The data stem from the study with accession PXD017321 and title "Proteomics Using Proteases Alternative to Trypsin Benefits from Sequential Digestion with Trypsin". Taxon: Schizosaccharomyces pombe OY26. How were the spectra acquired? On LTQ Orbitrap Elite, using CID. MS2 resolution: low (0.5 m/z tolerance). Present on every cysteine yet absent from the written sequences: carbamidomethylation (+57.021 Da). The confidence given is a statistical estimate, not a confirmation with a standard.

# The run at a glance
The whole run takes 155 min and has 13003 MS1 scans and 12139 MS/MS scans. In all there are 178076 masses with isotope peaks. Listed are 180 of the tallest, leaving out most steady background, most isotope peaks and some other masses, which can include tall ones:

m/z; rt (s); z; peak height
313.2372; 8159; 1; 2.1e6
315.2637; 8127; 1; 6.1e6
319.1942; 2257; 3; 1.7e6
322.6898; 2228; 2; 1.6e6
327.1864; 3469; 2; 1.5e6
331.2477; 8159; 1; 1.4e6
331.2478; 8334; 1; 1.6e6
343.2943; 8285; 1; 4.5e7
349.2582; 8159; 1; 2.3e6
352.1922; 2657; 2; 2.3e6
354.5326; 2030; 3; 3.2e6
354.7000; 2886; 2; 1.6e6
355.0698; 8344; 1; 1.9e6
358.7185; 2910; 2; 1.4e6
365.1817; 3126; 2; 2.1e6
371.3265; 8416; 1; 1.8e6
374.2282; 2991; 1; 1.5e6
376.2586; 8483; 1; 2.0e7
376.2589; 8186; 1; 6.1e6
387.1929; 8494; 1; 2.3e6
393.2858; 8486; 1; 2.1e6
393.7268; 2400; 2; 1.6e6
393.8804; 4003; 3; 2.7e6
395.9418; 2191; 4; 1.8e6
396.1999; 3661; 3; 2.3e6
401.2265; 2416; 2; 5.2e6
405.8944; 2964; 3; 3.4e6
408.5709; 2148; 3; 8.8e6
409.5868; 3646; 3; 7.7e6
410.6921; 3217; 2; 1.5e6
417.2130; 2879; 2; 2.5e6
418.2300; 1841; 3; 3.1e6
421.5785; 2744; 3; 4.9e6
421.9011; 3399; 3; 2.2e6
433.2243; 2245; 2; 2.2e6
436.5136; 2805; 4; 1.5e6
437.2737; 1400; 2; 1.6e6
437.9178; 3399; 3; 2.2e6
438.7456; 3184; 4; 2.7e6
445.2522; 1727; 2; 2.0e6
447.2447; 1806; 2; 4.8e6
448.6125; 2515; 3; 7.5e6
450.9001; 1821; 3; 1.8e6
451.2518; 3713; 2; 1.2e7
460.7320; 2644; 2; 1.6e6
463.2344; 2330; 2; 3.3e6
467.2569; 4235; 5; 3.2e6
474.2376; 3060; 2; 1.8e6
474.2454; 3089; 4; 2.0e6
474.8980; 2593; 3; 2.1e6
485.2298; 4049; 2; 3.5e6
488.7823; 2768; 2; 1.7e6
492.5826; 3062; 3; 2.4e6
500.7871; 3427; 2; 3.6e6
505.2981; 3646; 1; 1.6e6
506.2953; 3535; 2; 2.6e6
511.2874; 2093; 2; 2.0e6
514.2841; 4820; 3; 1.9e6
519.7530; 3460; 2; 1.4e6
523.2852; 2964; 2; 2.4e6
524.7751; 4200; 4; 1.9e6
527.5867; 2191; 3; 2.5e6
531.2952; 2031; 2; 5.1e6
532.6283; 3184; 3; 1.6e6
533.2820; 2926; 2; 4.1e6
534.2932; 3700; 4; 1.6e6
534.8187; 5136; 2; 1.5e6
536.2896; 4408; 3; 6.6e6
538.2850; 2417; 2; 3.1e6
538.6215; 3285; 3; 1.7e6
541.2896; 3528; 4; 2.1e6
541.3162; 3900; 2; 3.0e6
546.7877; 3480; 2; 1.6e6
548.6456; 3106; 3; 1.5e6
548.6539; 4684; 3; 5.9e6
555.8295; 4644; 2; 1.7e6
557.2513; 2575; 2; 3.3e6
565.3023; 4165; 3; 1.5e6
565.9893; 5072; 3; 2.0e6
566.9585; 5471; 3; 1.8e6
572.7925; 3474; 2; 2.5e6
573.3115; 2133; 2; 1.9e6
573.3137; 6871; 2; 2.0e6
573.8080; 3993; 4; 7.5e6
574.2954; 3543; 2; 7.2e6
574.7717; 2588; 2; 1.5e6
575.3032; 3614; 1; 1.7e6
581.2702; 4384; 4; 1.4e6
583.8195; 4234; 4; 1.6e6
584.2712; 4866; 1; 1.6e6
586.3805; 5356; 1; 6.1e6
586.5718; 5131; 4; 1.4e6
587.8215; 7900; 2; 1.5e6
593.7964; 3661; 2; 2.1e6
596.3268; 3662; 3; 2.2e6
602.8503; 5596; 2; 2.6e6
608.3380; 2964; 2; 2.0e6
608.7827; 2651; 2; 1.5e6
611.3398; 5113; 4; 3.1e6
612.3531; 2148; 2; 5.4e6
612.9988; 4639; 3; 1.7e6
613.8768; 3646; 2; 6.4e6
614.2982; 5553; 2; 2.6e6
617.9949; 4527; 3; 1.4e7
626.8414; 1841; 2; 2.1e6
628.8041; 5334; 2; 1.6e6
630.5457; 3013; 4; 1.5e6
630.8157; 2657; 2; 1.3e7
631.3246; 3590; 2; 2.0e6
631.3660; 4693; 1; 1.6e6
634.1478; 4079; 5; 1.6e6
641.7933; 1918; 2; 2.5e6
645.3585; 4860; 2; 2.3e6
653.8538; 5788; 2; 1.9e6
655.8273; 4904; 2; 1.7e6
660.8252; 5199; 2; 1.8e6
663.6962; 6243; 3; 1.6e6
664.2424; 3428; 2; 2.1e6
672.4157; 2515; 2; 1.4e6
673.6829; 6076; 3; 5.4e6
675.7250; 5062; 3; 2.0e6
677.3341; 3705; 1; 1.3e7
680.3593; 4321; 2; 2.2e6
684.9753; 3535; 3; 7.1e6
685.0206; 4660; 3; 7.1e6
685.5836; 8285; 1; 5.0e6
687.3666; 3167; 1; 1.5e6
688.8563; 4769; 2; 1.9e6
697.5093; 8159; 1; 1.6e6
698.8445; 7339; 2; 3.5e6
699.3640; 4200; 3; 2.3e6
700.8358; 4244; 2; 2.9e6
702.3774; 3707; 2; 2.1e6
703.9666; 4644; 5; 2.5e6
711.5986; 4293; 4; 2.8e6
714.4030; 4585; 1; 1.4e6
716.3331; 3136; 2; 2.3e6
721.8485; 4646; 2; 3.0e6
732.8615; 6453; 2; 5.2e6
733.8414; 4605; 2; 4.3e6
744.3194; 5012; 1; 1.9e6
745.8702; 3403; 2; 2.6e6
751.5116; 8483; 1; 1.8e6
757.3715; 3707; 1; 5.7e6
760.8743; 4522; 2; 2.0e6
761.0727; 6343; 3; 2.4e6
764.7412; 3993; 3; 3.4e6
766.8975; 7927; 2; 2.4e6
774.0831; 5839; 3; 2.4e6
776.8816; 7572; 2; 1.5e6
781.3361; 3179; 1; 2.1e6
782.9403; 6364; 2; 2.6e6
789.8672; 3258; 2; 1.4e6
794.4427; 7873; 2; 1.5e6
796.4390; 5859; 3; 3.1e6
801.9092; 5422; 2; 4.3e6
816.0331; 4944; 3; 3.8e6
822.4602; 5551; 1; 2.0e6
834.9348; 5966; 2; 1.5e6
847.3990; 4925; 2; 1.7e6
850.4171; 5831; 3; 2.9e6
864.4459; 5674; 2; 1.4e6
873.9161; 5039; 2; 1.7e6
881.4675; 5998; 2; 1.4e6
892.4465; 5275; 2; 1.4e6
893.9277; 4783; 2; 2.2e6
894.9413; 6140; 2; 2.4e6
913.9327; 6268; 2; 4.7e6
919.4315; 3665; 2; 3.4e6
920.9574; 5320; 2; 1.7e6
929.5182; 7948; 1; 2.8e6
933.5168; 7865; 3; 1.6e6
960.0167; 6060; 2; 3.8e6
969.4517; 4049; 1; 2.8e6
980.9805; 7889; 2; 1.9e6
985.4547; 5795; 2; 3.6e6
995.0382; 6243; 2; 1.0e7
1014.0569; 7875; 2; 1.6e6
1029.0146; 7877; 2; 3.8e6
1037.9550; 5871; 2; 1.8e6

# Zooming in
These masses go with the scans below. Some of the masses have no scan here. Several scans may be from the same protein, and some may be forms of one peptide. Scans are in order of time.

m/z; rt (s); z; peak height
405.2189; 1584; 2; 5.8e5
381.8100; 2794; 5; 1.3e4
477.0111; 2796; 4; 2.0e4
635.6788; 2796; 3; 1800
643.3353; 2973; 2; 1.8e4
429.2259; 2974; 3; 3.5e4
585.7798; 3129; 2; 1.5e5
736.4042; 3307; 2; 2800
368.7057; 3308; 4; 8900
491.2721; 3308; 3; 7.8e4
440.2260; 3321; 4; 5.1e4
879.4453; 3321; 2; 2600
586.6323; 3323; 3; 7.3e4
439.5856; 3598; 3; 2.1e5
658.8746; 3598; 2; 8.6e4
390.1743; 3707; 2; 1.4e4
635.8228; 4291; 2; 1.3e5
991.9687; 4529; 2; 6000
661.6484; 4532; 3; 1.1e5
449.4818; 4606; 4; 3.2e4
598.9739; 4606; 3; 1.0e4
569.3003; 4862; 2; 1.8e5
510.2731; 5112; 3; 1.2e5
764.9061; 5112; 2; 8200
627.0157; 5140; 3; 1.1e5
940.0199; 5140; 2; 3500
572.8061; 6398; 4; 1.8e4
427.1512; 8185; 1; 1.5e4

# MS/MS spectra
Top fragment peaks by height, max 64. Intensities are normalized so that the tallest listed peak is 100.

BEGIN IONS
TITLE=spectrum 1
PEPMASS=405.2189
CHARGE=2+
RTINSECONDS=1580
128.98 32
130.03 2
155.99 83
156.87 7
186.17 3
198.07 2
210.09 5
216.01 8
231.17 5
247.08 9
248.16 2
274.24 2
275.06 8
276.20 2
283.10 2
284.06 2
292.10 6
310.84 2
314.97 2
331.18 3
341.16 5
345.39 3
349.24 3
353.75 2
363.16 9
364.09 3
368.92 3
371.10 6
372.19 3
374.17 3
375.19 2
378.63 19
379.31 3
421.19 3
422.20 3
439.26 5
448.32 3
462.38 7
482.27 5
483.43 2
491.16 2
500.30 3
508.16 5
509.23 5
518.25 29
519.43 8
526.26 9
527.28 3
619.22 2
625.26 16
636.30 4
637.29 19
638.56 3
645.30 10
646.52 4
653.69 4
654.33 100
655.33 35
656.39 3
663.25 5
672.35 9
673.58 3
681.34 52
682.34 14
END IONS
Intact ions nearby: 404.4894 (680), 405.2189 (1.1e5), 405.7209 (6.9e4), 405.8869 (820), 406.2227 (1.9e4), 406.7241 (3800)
Proposed sequence: unidentified

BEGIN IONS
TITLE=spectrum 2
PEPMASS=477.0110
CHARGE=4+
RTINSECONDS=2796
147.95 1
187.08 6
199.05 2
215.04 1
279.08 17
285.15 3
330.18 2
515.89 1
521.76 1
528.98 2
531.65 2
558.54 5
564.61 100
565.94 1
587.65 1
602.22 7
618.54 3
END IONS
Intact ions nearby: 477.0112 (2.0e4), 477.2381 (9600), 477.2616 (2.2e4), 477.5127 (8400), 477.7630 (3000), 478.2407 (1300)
Proposed sequence: TIVRVTGGMKVKTDRDE (0.90)
Protein: Small ribosomal subunit protein uS11A (rps1401, P0CT56)
Fragment matches: 187.08: a2+, 285.15: b5++, 564.61: y15+++, 602.22: y16+++, 618.54: y11++

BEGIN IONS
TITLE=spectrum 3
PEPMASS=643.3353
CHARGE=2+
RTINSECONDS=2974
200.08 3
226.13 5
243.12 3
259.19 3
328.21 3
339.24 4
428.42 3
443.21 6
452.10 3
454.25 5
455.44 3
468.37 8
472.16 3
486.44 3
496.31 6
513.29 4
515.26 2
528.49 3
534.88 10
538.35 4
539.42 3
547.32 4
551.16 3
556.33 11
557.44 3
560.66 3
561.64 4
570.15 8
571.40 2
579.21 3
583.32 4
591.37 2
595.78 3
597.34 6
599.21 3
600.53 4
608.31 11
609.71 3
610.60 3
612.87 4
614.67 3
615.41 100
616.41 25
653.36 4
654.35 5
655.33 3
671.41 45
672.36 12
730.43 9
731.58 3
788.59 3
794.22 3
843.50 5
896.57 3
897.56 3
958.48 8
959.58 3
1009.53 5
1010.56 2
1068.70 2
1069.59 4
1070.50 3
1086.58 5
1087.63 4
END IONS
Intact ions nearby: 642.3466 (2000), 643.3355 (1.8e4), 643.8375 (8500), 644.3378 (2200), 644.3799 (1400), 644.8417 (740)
Proposed sequence: AKQDIDPKLEE (0.99)
Protein: ATP-dependent RNA helicase dbp2 (dbp2, P24782)
Fragment matches: 259.19: y2-H2O+, 328.21: b3+, 443.21: b4+, 534.88: y9-H2O++, 538.35: b5-H2O+, 556.33: b5+, 557.44: b5+ 13C, 597.34: y5-H2O+, 608.31: y10++, 615.41: y5+, 616.41: y5+ 13C, 653.36: b6-H2O+, 654.35: b6-NH3+, 655.33: b6-NH3+ 13C, 671.41: b6+, 672.36: b6+ 13C, 730.43: y6+, 731.58: y6+ 13C, 843.50: y7+, 896.57: b8+, 958.48: y8+, 959.58: y8+ 13C, 1009.53: b9+, 1010.56: b9+ 13C, 1069.59: y9-NH3+, 1070.50: y9-NH3+ 13C, 1086.58: y9+, 1087.63: y9+ 13C

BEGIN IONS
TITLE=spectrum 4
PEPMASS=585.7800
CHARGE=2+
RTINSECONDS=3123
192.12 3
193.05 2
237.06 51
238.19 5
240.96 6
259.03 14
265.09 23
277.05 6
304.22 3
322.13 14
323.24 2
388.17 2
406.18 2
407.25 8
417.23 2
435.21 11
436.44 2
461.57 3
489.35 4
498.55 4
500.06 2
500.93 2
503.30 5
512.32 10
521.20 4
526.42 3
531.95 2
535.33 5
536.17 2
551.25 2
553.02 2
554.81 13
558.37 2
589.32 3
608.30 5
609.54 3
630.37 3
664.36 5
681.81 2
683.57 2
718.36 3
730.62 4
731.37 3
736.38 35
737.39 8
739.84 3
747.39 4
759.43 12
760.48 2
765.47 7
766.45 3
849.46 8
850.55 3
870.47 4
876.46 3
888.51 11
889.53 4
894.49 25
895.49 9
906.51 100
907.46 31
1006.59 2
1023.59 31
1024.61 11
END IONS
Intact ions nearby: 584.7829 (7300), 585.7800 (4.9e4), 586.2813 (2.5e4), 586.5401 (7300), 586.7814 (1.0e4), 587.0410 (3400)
Proposed sequence: TYGLKTTEEE (0.99)
Protein: Hexokinase-1 (hxk1, Q09756)
Fragment matches: 237.06: a2+, 259.03: y2-H2O+, 265.09: b2+, 277.05: y2+, 304.22: b3-H2O+, 322.13: b3+, 388.17: y3-H2O+, 406.18: y3+, 407.25: a4+, 417.23: b4-H2O+, 435.21: b4+, 512.32: b9++, 608.30: y5+, 664.36: b6+, 718.36: y6-H2O+, 736.38: y6+, 737.39: y6+ 13C, 747.39: b7-H2O+, 765.47: b7+, 766.45: b7+ 13C, 849.46: y7+, 850.55: y7+ 13C, 876.46: b8-H2O+, 888.51: y8-H2O+, 894.49: b8+, 895.49: b8+ 13C, 906.51: y8+, 907.46: y8+ 13C, 1006.59: b9-NH3+, 1023.59: b9+, 1024.61: b9+ 13C

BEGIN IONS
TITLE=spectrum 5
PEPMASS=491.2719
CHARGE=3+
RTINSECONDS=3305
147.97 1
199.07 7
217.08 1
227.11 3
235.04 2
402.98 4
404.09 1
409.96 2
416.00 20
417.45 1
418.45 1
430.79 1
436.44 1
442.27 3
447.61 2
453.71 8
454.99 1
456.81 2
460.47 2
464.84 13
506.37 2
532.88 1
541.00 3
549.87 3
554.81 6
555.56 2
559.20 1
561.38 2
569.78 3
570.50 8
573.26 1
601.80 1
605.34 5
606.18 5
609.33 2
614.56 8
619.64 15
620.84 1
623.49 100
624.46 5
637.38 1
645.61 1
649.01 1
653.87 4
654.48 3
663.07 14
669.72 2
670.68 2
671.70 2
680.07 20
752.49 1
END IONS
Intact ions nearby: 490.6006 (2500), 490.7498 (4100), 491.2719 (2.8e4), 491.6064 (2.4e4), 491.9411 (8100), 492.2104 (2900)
Proposed sequence: LLHRVTDRFVSE (0.99)
Protein: Hexokinase-1 (hxk1, Q09756)
Fragment matches: 199.07: a2+, 227.11: b2+, 416.00: y10+++, 453.71: y11+++, 554.81: y9++, 569.78: b9++, 614.56: y10-H2O++, 619.64: b10++ or b5+, 623.49: y10++, 653.87: b11-H2O++, 663.07: b11++, 680.07: y11++

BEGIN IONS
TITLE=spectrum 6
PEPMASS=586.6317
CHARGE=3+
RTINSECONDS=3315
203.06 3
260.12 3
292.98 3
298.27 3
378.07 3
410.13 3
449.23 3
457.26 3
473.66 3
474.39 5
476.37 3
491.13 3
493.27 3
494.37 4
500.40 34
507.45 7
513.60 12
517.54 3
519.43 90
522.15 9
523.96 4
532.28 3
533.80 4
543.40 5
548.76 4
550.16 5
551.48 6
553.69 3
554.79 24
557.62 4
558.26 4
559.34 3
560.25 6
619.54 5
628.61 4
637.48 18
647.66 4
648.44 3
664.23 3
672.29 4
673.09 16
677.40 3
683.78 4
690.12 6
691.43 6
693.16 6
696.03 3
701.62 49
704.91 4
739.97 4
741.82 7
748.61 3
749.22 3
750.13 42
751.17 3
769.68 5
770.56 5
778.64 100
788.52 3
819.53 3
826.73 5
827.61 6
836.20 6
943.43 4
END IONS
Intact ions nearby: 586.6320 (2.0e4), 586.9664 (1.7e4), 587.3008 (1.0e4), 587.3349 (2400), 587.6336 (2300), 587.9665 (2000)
Proposed sequence: SDGPGANLVKKDWKNE (0.99)
Protein: ATP-dependent RNA helicase dbp2 (dbp2, P24782)
Fragment matches: 203.06: b2+, 260.12: b3+, 500.40: y13+++, 513.60: y14-H2O+++, 519.43: y14+++, 637.48: y10++, 673.09: y11++, 691.43: y5+, 701.62: y12++, 750.13: y13++, 778.64: y14++, 819.53: y6+

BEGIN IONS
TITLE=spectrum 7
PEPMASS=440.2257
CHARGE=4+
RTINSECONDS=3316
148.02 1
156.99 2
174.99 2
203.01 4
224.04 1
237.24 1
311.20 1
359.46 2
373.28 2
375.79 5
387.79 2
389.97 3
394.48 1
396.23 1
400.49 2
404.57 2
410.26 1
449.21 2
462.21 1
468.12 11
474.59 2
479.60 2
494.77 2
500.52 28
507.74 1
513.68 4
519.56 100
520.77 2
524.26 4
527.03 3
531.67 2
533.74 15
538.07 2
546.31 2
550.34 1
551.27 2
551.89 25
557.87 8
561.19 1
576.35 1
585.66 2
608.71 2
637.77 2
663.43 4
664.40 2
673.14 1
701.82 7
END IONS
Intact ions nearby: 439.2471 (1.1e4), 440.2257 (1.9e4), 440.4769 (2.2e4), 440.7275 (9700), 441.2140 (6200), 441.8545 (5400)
Same neutral mass as scan 6, at another charge and at about the same time. The peaks in common include that scan's b2+, y13+++ and y14+++.
Proposed sequence: SDGPGANLVKKDWKNE (0.99)
Protein: ATP-dependent RNA helicase dbp2 (dbp2, P24782)
Fragment matches: 203.01: b2+, 449.21: y11+++, 468.12: y12+++, 500.52: y13+++, 519.56: y14+++, 551.89: y15-H2O+++, 557.87: y15+++

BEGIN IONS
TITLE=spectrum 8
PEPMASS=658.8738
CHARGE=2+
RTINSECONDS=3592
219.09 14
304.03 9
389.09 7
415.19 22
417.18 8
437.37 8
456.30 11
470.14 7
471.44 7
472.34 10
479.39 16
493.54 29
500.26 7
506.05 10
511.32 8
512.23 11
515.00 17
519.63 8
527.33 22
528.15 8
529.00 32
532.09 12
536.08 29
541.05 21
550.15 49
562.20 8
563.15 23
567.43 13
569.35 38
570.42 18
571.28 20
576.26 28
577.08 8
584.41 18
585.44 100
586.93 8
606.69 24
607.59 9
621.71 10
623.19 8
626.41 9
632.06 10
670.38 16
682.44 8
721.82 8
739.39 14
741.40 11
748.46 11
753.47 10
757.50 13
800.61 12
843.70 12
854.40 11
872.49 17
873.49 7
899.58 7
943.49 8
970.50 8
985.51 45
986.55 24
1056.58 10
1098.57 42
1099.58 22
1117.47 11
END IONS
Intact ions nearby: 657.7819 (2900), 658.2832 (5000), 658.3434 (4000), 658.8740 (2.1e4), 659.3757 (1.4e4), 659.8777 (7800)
Proposed sequence: AKGKALTSDILAE (0.99)
Protein: Hexokinase-1 (hxk1, Q09756)
Fragment matches: 219.09: y2+, 456.30: b5+, 550.15: b11++ or y11-H2O++, 569.35: b6+, 570.42: b6+ 13C, 585.44: b12++, 670.38: b7+, 739.39: b8-H2O+, 748.46: y7+, 757.50: b8+, 854.40: b9-H2O+, 872.49: b9+, 873.49: b9+ 13C, 985.51: b10+, 986.55: b10+ 13C, 1098.57: b11+, 1117.47: y11+

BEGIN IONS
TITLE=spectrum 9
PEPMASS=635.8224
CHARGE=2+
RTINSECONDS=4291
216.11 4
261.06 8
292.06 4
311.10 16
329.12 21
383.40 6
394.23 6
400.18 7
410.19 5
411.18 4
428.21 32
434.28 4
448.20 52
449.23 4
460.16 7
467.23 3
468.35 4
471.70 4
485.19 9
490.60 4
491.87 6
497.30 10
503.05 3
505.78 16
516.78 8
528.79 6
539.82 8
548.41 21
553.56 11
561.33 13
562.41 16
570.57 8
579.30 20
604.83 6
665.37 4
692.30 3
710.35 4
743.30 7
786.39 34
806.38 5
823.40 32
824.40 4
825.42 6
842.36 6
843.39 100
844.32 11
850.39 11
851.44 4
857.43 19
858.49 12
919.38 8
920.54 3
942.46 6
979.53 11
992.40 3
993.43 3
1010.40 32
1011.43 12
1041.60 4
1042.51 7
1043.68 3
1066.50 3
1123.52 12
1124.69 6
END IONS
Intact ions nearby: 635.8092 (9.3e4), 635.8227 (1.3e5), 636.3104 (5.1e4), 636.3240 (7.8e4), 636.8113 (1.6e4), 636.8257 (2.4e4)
Proposed sequence: (ac)-ATNVGPQIRSGE (0.99)
Protein: Small ribosomal subunit protein uS11A (rps1401, P0CT56)
Fragment matches: 292.06: y3+, 311.10: b3-H2O+, 329.12: b3+, 400.18: a4+, 410.19: b4-H2O+, 428.21: b4+, 448.20: y4+, 449.23: y4+ 13C, 467.23: b5-H2O+, 471.70: y9++, 485.19: b5+, 528.79: y10++, 561.33: y5+, 562.41: b11++, 579.30: y11++, 692.30: b7-H2O+, 710.35: b7+, 786.39: y7+, 806.38: b8-NH3+, 823.40: b8+, 824.40: b8+ 13C, 825.42: y8-H2O+, 843.39: y8+, 844.32: y8+ 13C, 942.46: y9+, 979.53: b9+, 1066.50: b10+, 1123.52: b11+, 1124.69: b11+ 13C

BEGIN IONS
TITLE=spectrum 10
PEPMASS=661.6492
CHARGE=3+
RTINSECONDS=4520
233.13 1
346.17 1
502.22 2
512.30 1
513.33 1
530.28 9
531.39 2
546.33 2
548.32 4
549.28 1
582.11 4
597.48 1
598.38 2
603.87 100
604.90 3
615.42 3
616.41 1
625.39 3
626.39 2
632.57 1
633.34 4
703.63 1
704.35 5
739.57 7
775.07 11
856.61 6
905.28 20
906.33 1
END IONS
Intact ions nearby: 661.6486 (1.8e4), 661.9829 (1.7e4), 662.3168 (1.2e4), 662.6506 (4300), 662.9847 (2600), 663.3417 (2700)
Proposed sequence: SSPYAAMLAAQDAAAKCKE (0.90)
Protein: Small ribosomal subunit protein uS11A (rps1401, P0CT56)
Fragment matches: 582.11: y11++, 603.87: b12++ or y17+++, 739.57: y14++, 775.07: y15++, 856.61: y16++, 905.28: y17++

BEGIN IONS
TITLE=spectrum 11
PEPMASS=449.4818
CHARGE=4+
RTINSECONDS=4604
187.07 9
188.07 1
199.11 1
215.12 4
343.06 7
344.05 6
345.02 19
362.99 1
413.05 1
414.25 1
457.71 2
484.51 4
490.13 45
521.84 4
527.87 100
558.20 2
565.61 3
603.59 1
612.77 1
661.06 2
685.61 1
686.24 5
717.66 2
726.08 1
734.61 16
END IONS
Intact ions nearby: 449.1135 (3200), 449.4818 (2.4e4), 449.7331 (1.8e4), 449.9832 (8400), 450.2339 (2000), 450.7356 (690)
Proposed sequence: TLIPFQKDFYKEHE (0.99)
Protein: ATP-dependent RNA helicase dbp2 (dbp2, P24782)
Fragment matches: 187.07: a2+, 215.12: b2+, 490.13: y11+++, 527.87: y12+++, 565.61: y13+++, 686.24: y10++, 734.61: y11++

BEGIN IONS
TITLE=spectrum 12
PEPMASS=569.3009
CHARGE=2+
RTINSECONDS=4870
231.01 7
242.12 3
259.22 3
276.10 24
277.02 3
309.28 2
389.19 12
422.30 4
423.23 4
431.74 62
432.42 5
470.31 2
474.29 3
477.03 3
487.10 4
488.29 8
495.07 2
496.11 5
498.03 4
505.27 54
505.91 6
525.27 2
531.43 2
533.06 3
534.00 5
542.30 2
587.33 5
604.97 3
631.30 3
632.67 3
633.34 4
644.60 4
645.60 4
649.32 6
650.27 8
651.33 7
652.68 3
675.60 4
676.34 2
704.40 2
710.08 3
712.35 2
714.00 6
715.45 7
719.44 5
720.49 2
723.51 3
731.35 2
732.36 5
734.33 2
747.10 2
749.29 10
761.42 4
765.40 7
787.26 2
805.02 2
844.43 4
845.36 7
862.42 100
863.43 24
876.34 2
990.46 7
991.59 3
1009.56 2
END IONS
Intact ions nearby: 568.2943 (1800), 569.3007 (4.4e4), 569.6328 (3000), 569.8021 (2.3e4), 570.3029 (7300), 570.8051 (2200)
Proposed sequence: AGFPNYVLKE (0.99)
Protein: ATP-dependent RNA helicase dbp2 (dbp2, P24782)
Fragment matches: 276.10: b3+ or y2+, 389.19: y3+, 431.74: y7++, 487.10: b5+, 488.29: y4+, 505.27: y8++, 650.27: b6+, 731.35: b7-H2O+, 732.36: b7-NH3+, 749.29: b7+, 765.40: y6+, 862.42: y7+, 863.43: y7+ 13C, 990.46: b9+, 991.59: b9+ 13C, 1009.56: y8+

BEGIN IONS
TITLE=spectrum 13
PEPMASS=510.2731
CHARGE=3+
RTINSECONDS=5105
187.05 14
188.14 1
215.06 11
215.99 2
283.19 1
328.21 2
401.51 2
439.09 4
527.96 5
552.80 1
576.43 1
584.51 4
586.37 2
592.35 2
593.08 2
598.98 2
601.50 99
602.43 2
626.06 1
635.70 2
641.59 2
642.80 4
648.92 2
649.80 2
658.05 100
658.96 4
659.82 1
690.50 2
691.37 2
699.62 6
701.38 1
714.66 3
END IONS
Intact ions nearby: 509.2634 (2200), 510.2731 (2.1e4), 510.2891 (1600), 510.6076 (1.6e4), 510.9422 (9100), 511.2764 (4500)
Proposed sequence: TLIPFQKDFYKE (0.99)
Protein: ATP-dependent RNA helicase dbp2 (dbp2, P24782)
Fragment matches: 187.05: a2+, 215.06: b2+, 328.21: b3+, 592.35: y9-H2O++, 601.50: y9++, 648.92: y10-H2O++, 658.05: y10++, 714.66: y11++

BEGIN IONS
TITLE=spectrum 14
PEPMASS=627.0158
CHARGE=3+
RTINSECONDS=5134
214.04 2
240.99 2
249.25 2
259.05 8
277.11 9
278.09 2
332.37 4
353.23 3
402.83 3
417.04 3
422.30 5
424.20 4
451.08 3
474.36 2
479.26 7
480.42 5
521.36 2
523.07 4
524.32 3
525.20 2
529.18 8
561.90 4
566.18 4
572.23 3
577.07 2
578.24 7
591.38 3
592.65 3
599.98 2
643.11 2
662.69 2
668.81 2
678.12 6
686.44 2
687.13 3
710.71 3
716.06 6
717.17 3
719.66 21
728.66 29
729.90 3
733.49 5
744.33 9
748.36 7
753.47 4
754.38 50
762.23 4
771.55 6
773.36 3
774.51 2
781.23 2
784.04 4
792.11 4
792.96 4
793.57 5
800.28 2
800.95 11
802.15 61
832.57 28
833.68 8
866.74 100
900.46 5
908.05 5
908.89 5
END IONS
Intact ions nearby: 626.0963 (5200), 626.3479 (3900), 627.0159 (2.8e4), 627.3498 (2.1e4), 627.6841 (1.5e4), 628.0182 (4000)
Proposed sequence: IVVHGLNVPKPVTTFEE (0.99)
Protein: ATP-dependent RNA helicase dbp2 (dbp2, P24782)
Fragment matches: 277.11: y2+, 424.20: y3+, 529.18: b10++ or b15-H2O+++, 719.66: b14-H2O++, 728.66: b14++, 733.49: b7+, 802.15: b15++, 832.57: b8+, 833.68: b8+ 13C, 866.74: b16++

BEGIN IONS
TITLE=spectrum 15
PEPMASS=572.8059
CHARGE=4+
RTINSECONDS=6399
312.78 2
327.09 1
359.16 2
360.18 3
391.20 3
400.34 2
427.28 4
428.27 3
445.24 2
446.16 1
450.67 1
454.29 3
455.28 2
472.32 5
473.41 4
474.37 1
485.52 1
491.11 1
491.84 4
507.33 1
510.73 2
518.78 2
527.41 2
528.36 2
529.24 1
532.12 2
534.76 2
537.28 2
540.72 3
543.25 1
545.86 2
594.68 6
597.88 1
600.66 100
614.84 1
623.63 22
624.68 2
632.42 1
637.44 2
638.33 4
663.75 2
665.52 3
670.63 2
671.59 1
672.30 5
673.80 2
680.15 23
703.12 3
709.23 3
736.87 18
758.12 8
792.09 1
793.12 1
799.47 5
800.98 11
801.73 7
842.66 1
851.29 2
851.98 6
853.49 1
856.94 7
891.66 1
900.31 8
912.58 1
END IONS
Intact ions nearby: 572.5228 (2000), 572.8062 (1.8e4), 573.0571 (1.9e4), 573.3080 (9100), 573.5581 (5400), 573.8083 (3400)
Proposed sequence: QFTIPTELLHRVTDRFVSE (0.98)
Protein: Hexokinase-1 (hxk1, Q09756)
Fragment matches: 359.16: b3-H2O+, 360.18: b3-NH3+, 472.32: b4-H2O+, 600.66: y15+++, 623.63: y10++, 680.15: y11++, 736.87: y12++, 799.47: b7-H2O+, 800.98: y13++

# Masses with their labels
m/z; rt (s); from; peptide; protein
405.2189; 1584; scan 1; unlabelled; -
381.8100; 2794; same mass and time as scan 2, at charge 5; TIVRVTGGMKVKTDRDE; rps1401
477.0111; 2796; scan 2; TIVRVTGGMKVKTDRDE; rps1401
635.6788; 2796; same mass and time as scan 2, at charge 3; TIVRVTGGMKVKTDRDE; rps1401
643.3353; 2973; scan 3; AKQDIDPKLEE; dbp2
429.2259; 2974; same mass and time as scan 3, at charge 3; AKQDIDPKLEE; dbp2
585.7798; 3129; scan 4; TYGLKTTEEE; hxk1
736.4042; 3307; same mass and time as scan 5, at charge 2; LLHRVTDRFVSE; hxk1
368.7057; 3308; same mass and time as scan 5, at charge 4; LLHRVTDRFVSE; hxk1
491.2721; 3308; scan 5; LLHRVTDRFVSE; hxk1
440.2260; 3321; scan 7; SDGPGANLVKKDWKNE; dbp2
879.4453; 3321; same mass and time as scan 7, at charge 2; SDGPGANLVKKDWKNE; dbp2
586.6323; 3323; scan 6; SDGPGANLVKKDWKNE; dbp2
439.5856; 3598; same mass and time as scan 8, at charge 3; AKGKALTSDILAE; hxk1
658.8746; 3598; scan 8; AKGKALTSDILAE; hxk1
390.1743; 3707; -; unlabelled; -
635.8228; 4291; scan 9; (ac)-ATNVGPQIRSGE; rps1401
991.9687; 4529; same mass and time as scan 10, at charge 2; SSPYAAMLAAQDAAAKCKE; rps1401
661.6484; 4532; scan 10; SSPYAAMLAAQDAAAKCKE; rps1401
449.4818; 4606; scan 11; TLIPFQKDFYKEHE; dbp2
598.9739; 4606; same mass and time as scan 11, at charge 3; TLIPFQKDFYKEHE; dbp2
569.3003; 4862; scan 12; AGFPNYVLKE; dbp2
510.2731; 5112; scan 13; TLIPFQKDFYKE; dbp2
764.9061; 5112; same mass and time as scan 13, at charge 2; TLIPFQKDFYKE; dbp2
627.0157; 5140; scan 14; IVVHGLNVPKPVTTFEE; dbp2
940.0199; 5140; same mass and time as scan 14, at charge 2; IVVHGLNVPKPVTTFEE; dbp2
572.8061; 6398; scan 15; QFTIPTELLHRVTDRFVSE; hxk1
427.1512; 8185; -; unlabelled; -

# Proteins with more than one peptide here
- Scans 2, 9 and 10: 3 peptides of Small ribosomal subunit protein uS11A (rps1401, P0CT56). These scans cover residues 2-13 and 40-75 of its 139 residues.
- Scans 3, 6, 7, 11, 12, 13 and 14: 6 peptides of ATP-dependent RNA helicase dbp2 (dbp2, P24782). These scans cover residues 62-91, 110-136 and 491-501 of its 550 residues.
- Scans 4, 5, 8 and 15: 4 peptides of Hexokinase-1 (hxk1, Q09756). These scans cover residues 37-55, 368-377 and 468-480 of its 484 residues.